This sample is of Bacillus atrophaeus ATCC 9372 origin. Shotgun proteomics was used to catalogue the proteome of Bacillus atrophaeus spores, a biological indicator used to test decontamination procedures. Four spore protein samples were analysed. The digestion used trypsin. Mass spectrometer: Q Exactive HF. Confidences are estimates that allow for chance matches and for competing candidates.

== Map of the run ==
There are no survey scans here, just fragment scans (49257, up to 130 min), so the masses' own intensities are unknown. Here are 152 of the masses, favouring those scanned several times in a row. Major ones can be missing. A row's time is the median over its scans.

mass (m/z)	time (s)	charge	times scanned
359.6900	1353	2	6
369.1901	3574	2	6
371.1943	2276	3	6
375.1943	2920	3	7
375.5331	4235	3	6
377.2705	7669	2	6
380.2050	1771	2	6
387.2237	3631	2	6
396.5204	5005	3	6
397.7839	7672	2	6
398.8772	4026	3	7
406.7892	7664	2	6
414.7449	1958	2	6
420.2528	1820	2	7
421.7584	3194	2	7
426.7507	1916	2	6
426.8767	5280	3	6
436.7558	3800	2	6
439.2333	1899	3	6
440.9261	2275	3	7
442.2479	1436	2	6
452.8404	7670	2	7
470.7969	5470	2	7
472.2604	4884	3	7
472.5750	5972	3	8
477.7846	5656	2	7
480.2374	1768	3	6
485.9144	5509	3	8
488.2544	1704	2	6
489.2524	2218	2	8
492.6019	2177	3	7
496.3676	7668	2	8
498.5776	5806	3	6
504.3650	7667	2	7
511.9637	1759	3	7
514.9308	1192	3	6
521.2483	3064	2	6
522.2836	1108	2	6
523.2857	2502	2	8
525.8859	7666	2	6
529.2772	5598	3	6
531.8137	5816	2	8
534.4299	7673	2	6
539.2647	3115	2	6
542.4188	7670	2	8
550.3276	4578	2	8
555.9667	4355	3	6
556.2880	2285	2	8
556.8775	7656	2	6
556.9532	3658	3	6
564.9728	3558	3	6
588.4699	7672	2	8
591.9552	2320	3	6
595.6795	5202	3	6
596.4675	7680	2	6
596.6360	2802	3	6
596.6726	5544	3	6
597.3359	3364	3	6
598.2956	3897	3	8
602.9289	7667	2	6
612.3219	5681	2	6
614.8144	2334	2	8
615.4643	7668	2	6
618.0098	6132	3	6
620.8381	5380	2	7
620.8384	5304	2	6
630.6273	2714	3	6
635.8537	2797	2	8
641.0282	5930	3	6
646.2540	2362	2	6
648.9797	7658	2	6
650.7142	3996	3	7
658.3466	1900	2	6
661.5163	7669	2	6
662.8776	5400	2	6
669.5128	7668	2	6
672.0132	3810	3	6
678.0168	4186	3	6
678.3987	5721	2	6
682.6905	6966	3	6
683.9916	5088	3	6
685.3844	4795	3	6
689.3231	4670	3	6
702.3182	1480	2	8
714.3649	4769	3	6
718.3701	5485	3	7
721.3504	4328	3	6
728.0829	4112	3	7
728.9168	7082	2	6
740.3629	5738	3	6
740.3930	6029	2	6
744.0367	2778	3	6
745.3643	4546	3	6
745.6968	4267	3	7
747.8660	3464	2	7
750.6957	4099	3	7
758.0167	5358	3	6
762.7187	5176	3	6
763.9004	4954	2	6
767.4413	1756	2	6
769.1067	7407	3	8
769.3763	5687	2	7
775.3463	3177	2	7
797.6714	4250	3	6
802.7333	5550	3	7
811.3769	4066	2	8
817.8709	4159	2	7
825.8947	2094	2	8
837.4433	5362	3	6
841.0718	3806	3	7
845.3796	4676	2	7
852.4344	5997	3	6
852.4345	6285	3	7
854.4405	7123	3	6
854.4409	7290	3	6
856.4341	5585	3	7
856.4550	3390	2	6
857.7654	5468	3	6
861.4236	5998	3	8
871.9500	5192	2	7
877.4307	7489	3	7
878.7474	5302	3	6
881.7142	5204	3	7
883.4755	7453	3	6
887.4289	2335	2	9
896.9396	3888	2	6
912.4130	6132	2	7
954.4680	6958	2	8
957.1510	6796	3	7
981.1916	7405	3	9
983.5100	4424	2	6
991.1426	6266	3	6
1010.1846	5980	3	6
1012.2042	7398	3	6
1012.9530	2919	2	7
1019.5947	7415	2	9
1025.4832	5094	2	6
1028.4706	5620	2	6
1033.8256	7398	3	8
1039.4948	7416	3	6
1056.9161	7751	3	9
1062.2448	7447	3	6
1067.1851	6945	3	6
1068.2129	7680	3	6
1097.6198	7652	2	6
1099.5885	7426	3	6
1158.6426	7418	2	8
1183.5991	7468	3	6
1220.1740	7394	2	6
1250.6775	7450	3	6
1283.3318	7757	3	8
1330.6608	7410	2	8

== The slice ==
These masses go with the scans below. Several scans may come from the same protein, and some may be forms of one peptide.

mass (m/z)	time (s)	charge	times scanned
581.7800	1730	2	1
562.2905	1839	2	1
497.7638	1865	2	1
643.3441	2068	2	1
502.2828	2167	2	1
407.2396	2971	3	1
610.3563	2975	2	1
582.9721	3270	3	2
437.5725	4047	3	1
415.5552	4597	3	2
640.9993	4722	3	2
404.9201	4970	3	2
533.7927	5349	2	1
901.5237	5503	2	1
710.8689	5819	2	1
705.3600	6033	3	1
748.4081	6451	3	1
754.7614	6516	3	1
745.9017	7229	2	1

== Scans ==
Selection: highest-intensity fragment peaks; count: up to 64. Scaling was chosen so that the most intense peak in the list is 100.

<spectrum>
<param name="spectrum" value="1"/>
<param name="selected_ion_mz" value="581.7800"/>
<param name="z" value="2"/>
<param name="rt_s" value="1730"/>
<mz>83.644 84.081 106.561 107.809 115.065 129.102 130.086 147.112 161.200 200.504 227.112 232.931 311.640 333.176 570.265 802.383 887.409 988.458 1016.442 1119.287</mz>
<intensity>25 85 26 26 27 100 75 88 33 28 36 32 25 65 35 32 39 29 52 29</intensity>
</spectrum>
Assigned peaks:
ion	m/z
y1+	147.112
y3+	333.176
b4+	570.265
b7+	887.409
b8+	1016.442
y1-H2O+	129.102
y1-NH3+	130.086
b2-NH3+	227.112
immonium K-NH3	84.081
Plausible peptides:
1. SRYYPYGEK, probability 99%
From: serine-type D-Ala-D-Ala carboxypeptidase (BATR1942_20790, A0ABN3ZKG2)

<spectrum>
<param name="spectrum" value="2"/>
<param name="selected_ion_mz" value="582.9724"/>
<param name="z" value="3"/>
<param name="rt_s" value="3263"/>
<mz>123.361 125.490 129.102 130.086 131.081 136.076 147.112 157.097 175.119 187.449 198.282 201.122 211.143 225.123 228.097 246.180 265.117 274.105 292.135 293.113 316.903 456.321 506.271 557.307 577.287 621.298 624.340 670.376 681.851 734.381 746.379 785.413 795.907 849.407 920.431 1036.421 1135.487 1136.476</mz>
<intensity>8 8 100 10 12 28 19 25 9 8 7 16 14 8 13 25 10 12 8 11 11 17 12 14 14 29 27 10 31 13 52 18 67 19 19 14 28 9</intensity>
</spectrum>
Assigned peaks:
ion	m/z
y1+	147.112
y2+	246.180
y4+	456.321
y11++	624.340
y12++	681.851
y13++	746.379
y14++	795.907
b2+	157.097
y1-NH3+	130.086
a2+	129.102
prec-NH3+++	577.287
int. PI	211.143
immonium Y	136.076
Plausible peptides:
1. GVVEDERGSAYQPIVK, probability 90%
From: serine-type D-Ala-D-Ala carboxypeptidase (BATR1942_20790, A0ABN3ZKG2)

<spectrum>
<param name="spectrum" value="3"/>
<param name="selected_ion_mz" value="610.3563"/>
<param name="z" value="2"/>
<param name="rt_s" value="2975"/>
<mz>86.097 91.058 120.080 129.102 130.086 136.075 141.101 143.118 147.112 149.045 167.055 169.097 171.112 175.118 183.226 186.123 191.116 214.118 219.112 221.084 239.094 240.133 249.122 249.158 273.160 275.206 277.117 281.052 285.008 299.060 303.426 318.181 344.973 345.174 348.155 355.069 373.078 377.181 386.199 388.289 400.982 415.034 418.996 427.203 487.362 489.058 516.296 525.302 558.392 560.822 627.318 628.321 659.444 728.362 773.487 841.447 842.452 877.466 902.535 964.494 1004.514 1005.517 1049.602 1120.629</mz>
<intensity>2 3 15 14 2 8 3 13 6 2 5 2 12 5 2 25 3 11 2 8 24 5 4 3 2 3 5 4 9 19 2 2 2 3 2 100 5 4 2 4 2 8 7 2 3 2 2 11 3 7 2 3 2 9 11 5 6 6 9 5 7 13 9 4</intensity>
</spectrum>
Assigned peaks:
ion	m/z
y1+	147.112
y2+	275.206
y3+	388.289
y4+	487.362
y5+	558.392
y6+	659.444
y7+	773.487
y8+	902.535
y9+	1049.602
y9++	525.302
y10+	1120.629
y10++	560.822
b2+	171.112
b3+	318.181
y1-H2O+	129.102
y1-NH3+	130.086
y9-H2O++	516.296
a2+	143.118
int. AFE	348.155
immonium L/I	86.097
immonium F	120.080
Plausible peptides:
1. VAFENTAVLKK, probability 99%
From: serine-type D-Ala-D-Ala carboxypeptidase (BATR1942_20790, A0ABN3ZKG2)
Probably mixed in: NVYLTSLHDR, charge 2, m/z 609.32; its peaks: y1+ 175.118, b2+ 214.118, b3+ 377.181, y3+ 427.203, y5+ 627.318, y7+ 841.447, y8+ 1004.514

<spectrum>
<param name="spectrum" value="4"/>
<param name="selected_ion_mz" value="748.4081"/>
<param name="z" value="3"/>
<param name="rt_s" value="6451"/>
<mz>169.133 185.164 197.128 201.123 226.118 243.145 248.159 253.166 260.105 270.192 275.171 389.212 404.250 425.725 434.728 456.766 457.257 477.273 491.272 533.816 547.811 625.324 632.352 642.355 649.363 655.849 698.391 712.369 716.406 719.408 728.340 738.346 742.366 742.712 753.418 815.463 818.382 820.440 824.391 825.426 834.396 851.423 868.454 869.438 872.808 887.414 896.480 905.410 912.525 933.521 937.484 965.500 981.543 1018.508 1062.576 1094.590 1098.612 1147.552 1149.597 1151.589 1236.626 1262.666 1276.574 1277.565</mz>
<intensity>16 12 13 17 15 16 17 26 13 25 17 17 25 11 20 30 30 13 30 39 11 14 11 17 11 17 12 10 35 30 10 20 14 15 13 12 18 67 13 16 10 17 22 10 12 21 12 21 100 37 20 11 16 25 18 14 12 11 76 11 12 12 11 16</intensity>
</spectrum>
Assigned peaks:
ion	m/z
y2+	248.159
y4+	404.250
y6+	632.352
y8+	820.440
y9+	933.521
y10+	1062.576
y11+	1149.597
y12+	1262.666
b2+	270.192
b5+	625.324
b6+	753.418
b7+	868.454
b7++	434.728
b8+	981.543
b8++	491.272
b9++	547.811
b11++	655.849
b2-NH3+	253.166
b7-NH3+	851.423
b7-H2O++	425.725
Plausible peptides:
1. IRPEEKDLISELTSLDGVTK, probability 99%
From: serine-type D-Ala-D-Ala carboxypeptidase (BATR1942_20790, A0ABN3ZKG2)
Probably mixed in: KTGESSEVSIEELSDFINKQ, charge 3, m/z 747.37; its peaks: y2+ 275.171, y3+ 389.212, y5+ 649.363, b8+ 818.382, b10+ 1018.508, b11+ 1147.552

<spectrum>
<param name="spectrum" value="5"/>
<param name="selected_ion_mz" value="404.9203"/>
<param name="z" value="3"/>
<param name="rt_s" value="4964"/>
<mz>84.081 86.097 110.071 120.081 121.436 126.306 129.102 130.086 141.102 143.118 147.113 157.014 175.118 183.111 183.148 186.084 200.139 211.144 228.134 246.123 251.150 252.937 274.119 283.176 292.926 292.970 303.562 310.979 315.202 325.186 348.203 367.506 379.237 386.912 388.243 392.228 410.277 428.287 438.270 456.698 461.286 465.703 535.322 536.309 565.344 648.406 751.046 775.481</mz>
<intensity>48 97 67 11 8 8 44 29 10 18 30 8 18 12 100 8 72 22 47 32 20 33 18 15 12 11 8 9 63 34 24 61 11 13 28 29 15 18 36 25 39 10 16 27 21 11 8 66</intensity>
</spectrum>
Assigned peaks:
ion	m/z
y1+	147.113
y3+	315.202
y4+	428.287
y5+	565.344
y5++	283.176
y7+	775.481
y7++	388.243
b2+	211.144
b3+	325.186
b4+	438.270
b5+	535.322
b6+	648.406
y1-H2O+	129.102
y1-NH3+	130.086
y2-H2O+	200.139
y4-H2O+	410.277
a2+	183.148
int. IN	228.134
int. IH	251.150
int. PIH	348.203
int. IPIH	461.286
immonium K-NH3	84.081
immonium L/I	86.097
immonium H	110.071
Plausible peptides:
1. PINIPIHLPAK, probability 99%
From: Homoserine O-acetyltransferase (metAA, A0ABM5LY34)

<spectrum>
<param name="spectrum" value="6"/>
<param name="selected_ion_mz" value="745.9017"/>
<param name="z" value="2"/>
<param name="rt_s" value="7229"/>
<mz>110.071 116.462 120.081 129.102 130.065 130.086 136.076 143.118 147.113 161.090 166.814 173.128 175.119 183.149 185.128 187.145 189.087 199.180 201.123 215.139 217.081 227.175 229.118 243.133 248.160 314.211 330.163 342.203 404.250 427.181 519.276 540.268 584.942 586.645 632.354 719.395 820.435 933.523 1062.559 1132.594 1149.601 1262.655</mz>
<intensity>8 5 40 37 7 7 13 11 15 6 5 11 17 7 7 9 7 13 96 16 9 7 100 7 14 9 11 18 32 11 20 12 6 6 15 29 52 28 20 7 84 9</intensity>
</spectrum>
Compared with scan 4, the neutral mass is about 752.41 Da lighter. Recurring here: that scan's y2+, y4+, y6+, y8+, y9+, y10+ and y11+.
Assigned peaks:
ion	m/z
y1+	147.113
y2+	248.160
y4+	404.250
y5+	519.276
y6+	632.354
y7+	719.395
y8+	820.435
y9+	933.523
y10+	1062.559
y11+	1149.601
b2+	229.118
b3+	342.203
y1-H2O+	129.102
y1-NH3+	130.086
b5-H2O+	540.268
a2+	201.123
a3+	314.211
int. TS-CO	161.090
int. LT-CO	187.145
int. TS	189.087
int. LI-CO	199.180
int. LT	215.139
int. SE	217.081
int. LI	227.175
int. EL	243.133
int. ISE	330.163
Plausible peptides:
1. DLISELTSLDGVTK, probability 99%
From: serine-type D-Ala-D-Ala carboxypeptidase (BATR1942_20790, A0ABN3ZKG2)

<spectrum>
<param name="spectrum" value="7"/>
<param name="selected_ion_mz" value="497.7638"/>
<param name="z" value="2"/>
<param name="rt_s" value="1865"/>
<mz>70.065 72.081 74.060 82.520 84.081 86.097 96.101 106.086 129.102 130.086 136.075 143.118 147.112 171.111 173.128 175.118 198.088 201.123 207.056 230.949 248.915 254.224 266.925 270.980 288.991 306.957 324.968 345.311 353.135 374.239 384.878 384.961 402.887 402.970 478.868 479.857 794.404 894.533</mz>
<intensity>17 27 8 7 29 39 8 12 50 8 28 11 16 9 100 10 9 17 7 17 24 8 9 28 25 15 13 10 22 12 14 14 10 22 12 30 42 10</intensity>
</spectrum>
Assigned peaks:
ion	m/z
y1+	147.112
y4+	374.239
y7+	794.404
b2+	201.123
y1-H2O+	129.102
y1-NH3+	130.086
a1+	74.060
a2+	173.128
immonium V	72.081
immonium K-NH3	84.081
immonium Y	136.075
Plausible peptides:
1. TVYEQAGVK, probability 60%
From: serine-type D-Ala-D-Ala carboxypeptidase (BATR1942_20790, A0ABN3ZKG2), if the peptide is right

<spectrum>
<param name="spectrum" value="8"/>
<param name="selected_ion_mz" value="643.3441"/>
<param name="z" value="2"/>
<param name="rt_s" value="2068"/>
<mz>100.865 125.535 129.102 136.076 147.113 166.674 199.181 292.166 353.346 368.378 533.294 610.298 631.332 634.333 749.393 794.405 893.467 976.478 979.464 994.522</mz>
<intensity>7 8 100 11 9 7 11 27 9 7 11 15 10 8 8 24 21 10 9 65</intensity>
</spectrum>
Assigned peaks:
ion	m/z
y1+	147.113
y7+	794.405
y8+	893.467
y9+	994.522
b2+	292.166
y1-H2O+	129.102
prec-H2O++	634.333
immonium Y	136.076
Plausible peptides:
1. YKTVYEQAGVK, probability 99%
From: serine-type D-Ala-D-Ala carboxypeptidase (BATR1942_20790, A0ABN3ZKG2)

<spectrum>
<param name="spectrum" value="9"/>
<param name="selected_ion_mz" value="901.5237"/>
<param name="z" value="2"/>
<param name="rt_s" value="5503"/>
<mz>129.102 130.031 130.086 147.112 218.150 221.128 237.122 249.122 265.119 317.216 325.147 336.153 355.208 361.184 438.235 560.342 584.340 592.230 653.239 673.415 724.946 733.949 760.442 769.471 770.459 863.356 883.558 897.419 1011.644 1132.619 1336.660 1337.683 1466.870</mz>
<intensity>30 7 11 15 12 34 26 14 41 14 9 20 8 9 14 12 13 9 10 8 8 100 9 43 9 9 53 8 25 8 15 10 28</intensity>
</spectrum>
Assigned peaks:
ion	m/z
y1+	147.112
y3+	317.216
y7+	673.415
y9+	883.558
y10+	1011.644
y15+	1466.870
y15++	733.949
y16++	769.471
b2+	265.119
b3+	336.153
y1-H2O+	129.102
y1-NH3+	130.086
y15-H2O++	724.946
a2+	237.122
int. PGSTIK	584.340
Plausible peptides:
1. TYAPGSTIKPITAAIGLK, probability 90%
From: serine-type D-Ala-D-Ala carboxypeptidase (BATR1942_20790, A0ABN3ZKG2)

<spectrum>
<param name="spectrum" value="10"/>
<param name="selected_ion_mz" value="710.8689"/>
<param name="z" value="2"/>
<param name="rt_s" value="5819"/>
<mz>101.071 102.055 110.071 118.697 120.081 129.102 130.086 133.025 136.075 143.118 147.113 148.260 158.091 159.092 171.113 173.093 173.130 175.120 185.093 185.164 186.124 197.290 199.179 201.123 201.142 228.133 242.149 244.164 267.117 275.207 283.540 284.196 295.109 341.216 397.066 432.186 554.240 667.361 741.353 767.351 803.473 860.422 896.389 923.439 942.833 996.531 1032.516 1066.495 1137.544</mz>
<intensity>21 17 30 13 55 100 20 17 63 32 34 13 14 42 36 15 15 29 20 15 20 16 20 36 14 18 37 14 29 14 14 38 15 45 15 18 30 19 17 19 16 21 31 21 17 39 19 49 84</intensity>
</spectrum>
Assigned peaks:
ion	m/z
y1+	147.113
y4+	554.240
y6+	767.351
y7+	896.389
y9+	1066.495
y10+	1137.544
b2+	171.113
b3+	284.196
y1-H2O+	129.102
y1-NH3+	130.086
a2+	143.118
int. GIA	242.149
immonium E	102.055
immonium Y	136.075
Plausible peptides:
1. IGIAGLENVYEDK, probability 99%
From: serine-type D-Ala-D-Ala carboxypeptidase (BATR1942_20790, A0ABN3ZKG2)

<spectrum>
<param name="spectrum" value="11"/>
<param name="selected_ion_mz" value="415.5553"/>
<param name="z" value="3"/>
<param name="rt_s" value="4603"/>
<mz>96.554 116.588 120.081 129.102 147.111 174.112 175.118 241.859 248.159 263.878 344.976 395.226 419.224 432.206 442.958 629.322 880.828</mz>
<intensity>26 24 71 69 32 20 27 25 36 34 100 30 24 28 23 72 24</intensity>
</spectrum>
Assigned peaks:
ion	m/z
y1+	147.111
y2+	248.159
y3+	395.226
y5+	629.322
b4+	432.206
y1-H2O+	129.102
int. IASF	419.224
immonium F	120.081
Plausible peptides:
1. TKDSIASFFTK, probability 99%
From: Monovalent cation/H+ antiporter subunit A (BATR1942_13650, A0ABM5M0G2)

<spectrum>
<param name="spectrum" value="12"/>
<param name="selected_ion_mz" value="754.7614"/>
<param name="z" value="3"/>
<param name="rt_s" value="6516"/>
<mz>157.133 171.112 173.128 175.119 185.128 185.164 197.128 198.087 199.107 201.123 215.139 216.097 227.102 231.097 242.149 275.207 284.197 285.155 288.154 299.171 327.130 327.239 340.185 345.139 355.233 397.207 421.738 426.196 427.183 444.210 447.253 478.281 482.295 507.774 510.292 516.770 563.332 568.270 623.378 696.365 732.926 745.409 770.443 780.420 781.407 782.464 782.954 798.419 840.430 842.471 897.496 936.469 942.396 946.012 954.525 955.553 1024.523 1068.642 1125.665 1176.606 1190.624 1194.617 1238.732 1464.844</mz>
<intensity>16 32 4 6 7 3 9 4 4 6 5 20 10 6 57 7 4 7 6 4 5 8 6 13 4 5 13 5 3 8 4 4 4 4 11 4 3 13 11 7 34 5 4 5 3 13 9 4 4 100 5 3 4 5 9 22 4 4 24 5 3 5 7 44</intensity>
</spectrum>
Assigned peaks:
ion	m/z
y2+	275.207
y4+	447.253
y7+	745.409
y8+	842.471
y8++	421.738
y9+	955.553
y9++	478.281
y10+	1068.642
y11+	1125.665
y11++	563.332
y12+	1238.732
y14+	1464.844
y14++	732.926
y15++	782.464
y17++	897.496
y18++	954.525
b2+	171.112
b3+	242.149
b4+	355.233
b10+	1024.523
b12+	1194.617
y18-NH3++	946.012
b8-H2O+	780.420
b8-NH3+	781.407
b12-H2O+	1176.606
a4+	327.239
int. LA-CO	157.133
int. LA	185.128
int. VP	197.128
int. NT-H2O	198.087
int. PE-CO	199.107
int. NT	216.097
int. PE	227.102
int. TE	231.097
int. IGI	284.197
int. AIN	299.171
int. NTE-H2O	327.130
int. PEI	340.185
int. NTE	345.139
int. PEIG	397.207
int. NTEV	444.210
int. PEIGI	510.292
int. PGQLGD	568.270
int. PEIGII	623.378
Plausible peptides:
1. GLAINTEVPEIGIIPGQLGDKK, probability 99%
From: serine-type D-Ala-D-Ala carboxypeptidase (BATR1942_20790, A0ABN3ZKG2)

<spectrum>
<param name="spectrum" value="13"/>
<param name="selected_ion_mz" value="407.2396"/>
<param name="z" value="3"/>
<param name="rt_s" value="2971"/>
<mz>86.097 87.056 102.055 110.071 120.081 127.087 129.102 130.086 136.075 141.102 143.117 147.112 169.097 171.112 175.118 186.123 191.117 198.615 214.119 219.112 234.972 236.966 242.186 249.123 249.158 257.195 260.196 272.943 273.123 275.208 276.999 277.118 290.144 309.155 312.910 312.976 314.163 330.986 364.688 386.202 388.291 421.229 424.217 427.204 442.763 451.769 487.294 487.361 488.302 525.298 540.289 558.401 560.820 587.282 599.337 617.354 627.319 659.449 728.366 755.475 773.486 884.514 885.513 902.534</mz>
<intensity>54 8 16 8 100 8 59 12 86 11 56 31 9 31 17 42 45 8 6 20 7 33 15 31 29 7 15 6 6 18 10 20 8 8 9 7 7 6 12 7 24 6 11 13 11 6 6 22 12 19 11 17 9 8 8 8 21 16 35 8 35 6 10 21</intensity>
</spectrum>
The same neutral mass as scan 3, in a different charge state and at about the same time. The peaks in common include scan 3's y3+, y4+, y5+, y6+, y7+, y8+, y9++ and y10++.
Assigned peaks:
ion	m/z
y1+	147.112
y2+	275.208
y3+	388.291
y4+	487.361
y5+	558.401
y6+	659.449
y7+	773.486
y8+	902.534
y8++	451.769
y9++	525.298
y10++	560.820
b2+	171.112
y1-H2O+	129.102
y1-NH3+	130.086
y2-H2O+	257.195
y7-H2O+	755.475
y8-H2O+	884.514
y8-NH3+	885.513
y8-H2O++	442.763
a2+	143.117
int. AF-CO	191.117
int. AF	219.112
int. LK	242.186
int. FE-CO	249.123
int. FE	277.118
int. NTAV	386.202
immonium L/I	86.097
immonium N	87.056
immonium E	102.055
immonium F	120.081
Plausible peptides:
1. VAFENTAVLKK, probability 99%
From: serine-type D-Ala-D-Ala carboxypeptidase (BATR1942_20790, A0ABN3ZKG2)

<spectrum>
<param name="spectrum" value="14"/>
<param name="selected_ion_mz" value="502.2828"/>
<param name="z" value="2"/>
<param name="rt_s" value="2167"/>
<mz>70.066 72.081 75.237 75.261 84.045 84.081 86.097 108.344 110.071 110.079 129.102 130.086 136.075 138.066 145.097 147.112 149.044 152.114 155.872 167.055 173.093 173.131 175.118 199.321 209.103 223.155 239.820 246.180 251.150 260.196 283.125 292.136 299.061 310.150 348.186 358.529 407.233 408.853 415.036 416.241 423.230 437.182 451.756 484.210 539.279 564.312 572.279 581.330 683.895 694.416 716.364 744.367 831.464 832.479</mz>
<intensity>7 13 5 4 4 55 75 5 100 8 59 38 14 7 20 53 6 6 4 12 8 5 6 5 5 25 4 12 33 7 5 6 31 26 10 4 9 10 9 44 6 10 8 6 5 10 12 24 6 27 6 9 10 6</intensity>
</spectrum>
Assigned peaks:
ion	m/z
y1+	147.112
y2+	260.196
y5+	581.330
y6+	694.416
y7+	831.464
y7++	416.241
y8++	451.756
b2+	173.093
b3+	310.150
b4+	423.230
b7+	744.367
y1-H2O+	129.102
y1-NH3+	130.086
y5-NH3+	564.312
y7-H2O++	407.233
b3-H2O+	292.136
a2+	145.097
int. AH	209.103
int. HL-CO	223.155
int. HL	251.150
immonium K-NH3	84.081
immonium L/I	86.097
immonium H	110.071
immonium Y	136.075
Plausible peptides:
1. TAHLTGYIK, probability 99%
From: serine-type D-Ala-D-Ala carboxypeptidase (BATR1942_20790, A0ABN3ZKG2)

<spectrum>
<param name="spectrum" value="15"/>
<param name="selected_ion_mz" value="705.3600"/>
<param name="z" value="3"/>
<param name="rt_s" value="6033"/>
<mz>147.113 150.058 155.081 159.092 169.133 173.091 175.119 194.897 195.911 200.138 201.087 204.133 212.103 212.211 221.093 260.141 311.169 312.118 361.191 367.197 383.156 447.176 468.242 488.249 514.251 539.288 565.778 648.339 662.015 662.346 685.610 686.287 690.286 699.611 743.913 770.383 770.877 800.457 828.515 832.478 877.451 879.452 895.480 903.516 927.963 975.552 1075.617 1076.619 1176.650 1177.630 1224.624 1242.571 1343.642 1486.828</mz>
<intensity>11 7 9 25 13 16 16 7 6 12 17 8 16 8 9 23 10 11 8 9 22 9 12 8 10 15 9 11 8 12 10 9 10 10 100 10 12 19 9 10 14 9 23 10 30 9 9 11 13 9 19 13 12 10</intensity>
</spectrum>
Assigned peaks:
ion	m/z
y1+	147.113
y2+	204.133
y3+	367.197
y4+	468.242
y5+	539.288
y8+	895.480
y11+	1224.624
y12++	648.339
y16++	877.451
y17++	927.963
b2+	260.141
b3+	361.191
Plausible peptides:
1. MKTSEELADTIDKLATYGK, probability 99%
From: Ribosomal RNA large subunit methyltransferase H (rlmH, A0ABM5M335)

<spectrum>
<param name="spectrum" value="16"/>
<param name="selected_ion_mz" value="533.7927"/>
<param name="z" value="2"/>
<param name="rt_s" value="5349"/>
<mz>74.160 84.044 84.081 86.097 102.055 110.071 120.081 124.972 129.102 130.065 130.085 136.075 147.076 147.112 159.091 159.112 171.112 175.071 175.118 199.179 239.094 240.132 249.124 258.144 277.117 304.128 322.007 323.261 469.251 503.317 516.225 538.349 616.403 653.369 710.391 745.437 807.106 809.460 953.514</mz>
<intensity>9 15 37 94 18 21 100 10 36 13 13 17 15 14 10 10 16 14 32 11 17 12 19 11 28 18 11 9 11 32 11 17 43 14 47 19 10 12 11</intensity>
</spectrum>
Assigned peaks:
ion	m/z
y1+	147.112
y5+	503.317
y6+	616.403
y7+	745.437
b2+	175.071
y1-H2O+	129.102
y1-NH3+	130.085
b3-H2O+	304.128
a2+	147.076
int. IG	171.112
int. IGS-H2O	240.132
int. FE-CO	249.124
int. IGS	258.144
int. FE	277.117
immonium E-H2O	84.044
immonium K-NH3	84.081
immonium L/I	86.097
immonium E	102.055
immonium F	120.081
Plausible peptides:
1. SSFEIGSLVK, probability 99%
From: Kinase-associated protein B (BATR1942_13575, A0ABM5M0F5)

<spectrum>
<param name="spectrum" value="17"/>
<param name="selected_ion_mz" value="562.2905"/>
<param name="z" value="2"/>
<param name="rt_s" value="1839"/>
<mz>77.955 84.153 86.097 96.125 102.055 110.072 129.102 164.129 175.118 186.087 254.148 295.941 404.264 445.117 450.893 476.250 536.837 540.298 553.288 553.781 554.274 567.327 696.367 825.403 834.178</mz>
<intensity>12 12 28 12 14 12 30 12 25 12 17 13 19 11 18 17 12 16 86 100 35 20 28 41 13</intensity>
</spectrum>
Assigned peaks:
ion	m/z
y1+	175.118
y3+	404.264
y4+	567.327
y5+	696.367
y6+	825.403
b2+	186.087
prec-H2O++	553.288
prec-NH3++	553.781
immonium L/I	86.097
immonium E	102.055
Plausible peptides:
1. QGIEEYTKR, probability 99%
From: Ribosomal RNA large subunit methyltransferase H (rlmH, A0ABM5M335)

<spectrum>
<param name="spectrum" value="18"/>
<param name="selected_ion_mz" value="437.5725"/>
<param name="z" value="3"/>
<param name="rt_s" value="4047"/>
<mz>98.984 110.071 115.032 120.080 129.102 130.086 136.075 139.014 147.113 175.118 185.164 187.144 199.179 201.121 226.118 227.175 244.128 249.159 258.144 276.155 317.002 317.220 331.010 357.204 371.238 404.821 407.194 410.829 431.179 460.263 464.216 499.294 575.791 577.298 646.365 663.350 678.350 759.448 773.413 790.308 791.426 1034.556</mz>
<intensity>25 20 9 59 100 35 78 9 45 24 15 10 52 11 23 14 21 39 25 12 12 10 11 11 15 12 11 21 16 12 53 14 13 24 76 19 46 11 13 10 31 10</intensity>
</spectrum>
Assigned peaks:
ion	m/z
y1+	147.113
y2+	276.155
y3+	407.194
y4+	464.216
y5+	577.298
y6+	678.350
y7+	791.426
y8++	460.263
y9+	1034.556
y1-H2O+	129.102
y1-NH3+	130.086
y2-H2O+	258.144
y7-H2O+	773.413
a2+	249.159
int. DK	244.128
immonium Y	136.075
Plausible peptides:
1. LYDKLTIGMEK, probability 99%
From: Monovalent cation/H+ antiporter subunit A (BATR1942_13650, A0ABM5M0G2)
Probably mixed in: IIFQPVR, charge 2, m/z 436.77; its peaks: y1+ 175.118, b2+ 227.175, y3+ 371.238, y4+ 499.294, y5+ 646.365, y6+ 759.448

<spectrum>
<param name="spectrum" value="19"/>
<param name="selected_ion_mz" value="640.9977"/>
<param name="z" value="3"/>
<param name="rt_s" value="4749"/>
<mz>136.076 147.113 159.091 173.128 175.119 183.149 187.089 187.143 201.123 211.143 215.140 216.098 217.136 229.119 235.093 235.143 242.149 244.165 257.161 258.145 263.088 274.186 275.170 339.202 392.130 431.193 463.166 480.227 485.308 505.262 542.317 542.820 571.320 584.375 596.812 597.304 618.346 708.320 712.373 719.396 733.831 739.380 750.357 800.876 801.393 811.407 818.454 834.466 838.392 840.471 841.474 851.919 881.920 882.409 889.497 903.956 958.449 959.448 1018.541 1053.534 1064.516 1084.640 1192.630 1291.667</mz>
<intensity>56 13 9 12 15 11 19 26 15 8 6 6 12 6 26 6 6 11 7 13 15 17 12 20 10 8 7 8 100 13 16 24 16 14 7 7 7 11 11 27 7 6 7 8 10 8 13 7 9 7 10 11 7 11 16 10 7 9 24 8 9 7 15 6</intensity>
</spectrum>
Assigned peaks:
ion	m/z
y1+	147.113
y2+	275.170
y4+	485.308
y5+	584.375
y7+	834.466
y9+	1064.516
y10+	1192.630
y10++	596.812
y11+	1291.667
y12++	739.380
y15++	903.956
b2+	201.123
y2-H2O+	257.161
y2-NH3+	258.145
y14-NH3++	851.919
a2+	173.128
int. PLQ	339.202
immonium Y	136.076
immonium W	159.091
Plausible peptides:
1. LSQNWVKDDSYVPLQK via the M+1 peak, probability 65%
2. LSQN(deam)WVKDDSYVPLQK, probability 20%
The extra dalton could be deamidation or an isotope peak.
From: serine-type D-Ala-D-Ala carboxypeptidase (BATR1942_20790, A0ABN3ZKG2)

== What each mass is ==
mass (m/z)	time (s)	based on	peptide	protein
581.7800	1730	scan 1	SRYYPYGEK	serine-type D-Ala-D-Ala carboxypeptidase (A0ABN3ZKG2)
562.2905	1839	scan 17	QGIEEYTKR	rlmH
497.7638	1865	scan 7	TVYEQAGVK (uncertain)	serine-type D-Ala-D-Ala carboxypeptidase (A0ABN3ZKG2), if the peptide is right
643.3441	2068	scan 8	YKTVYEQAGVK	serine-type D-Ala-D-Ala carboxypeptidase (A0ABN3ZKG2)
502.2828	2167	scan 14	TAHLTGYIK	serine-type D-Ala-D-Ala carboxypeptidase (A0ABN3ZKG2)
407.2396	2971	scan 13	VAFENTAVLKK	serine-type D-Ala-D-Ala carboxypeptidase (A0ABN3ZKG2)
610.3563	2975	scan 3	VAFENTAVLKK	serine-type D-Ala-D-Ala carboxypeptidase (A0ABN3ZKG2)
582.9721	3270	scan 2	GVVEDERGSAYQPIVK	serine-type D-Ala-D-Ala carboxypeptidase (A0ABN3ZKG2)
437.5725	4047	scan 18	LYDKLTIGMEK	Monovalent cation/H+ antiporter subunit A (A0ABM5M0G2)
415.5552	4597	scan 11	TKDSIASFFTK	Monovalent cation/H+ antiporter subunit A (A0ABM5M0G2)
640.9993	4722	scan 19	LSQNWVKDDSYVPLQK via the M+1 peak (uncertain)	serine-type D-Ala-D-Ala carboxypeptidase (A0ABN3ZKG2)
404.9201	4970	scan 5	PINIPIHLPAK	metAA
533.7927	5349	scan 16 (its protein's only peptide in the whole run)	SSFEIGSLVK	Kinase-associated protein B (A0ABM5M0F5) (rests on one peptide)
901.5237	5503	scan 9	TYAPGSTIKPITAAIGLK	serine-type D-Ala-D-Ala carboxypeptidase (A0ABN3ZKG2)
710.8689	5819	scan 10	IGIAGLENVYEDK	serine-type D-Ala-D-Ala carboxypeptidase (A0ABN3ZKG2)
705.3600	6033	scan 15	MKTSEELADTIDKLATYGK	rlmH
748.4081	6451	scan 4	IRPEEKDLISELTSLDGVTK	serine-type D-Ala-D-Ala carboxypeptidase (A0ABN3ZKG2)
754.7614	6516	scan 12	GLAINTEVPEIGIIPGQLGDKK	serine-type D-Ala-D-Ala carboxypeptidase (A0ABN3ZKG2)
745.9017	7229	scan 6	DLISELTSLDGVTK	serine-type D-Ala-D-Ala carboxypeptidase (A0ABN3ZKG2)

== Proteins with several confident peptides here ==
- Scans 1, 2, 3, 4, 6, 8, 9, 10, 12, 13, 14 and 19: 11 peptides of serine-type D-Ala-D-Ala carboxypeptidase (BATR1942_20790, A0ABN3ZKG2). These scans cover residues 62-72, 107-117, 164-185, 207-242, 247-264, 285-297, 400-417 and 581-596 of its 662 residues. Scan 7 may belong here too.
- Scans 11 and 18: 2 peptides of Monovalent cation/H+ antiporter subunit A (BATR1942_13650, A0ABM5M0G2). These scans cover residues 567-577 and 737-747 of its 806 residues.
- Scans 15 and 17: 2 peptides of Ribosomal RNA large subunit methyltransferase H (rlmH, A0ABM5M335). These scans cover residues 18-26 and 82-100 of its 159 residues.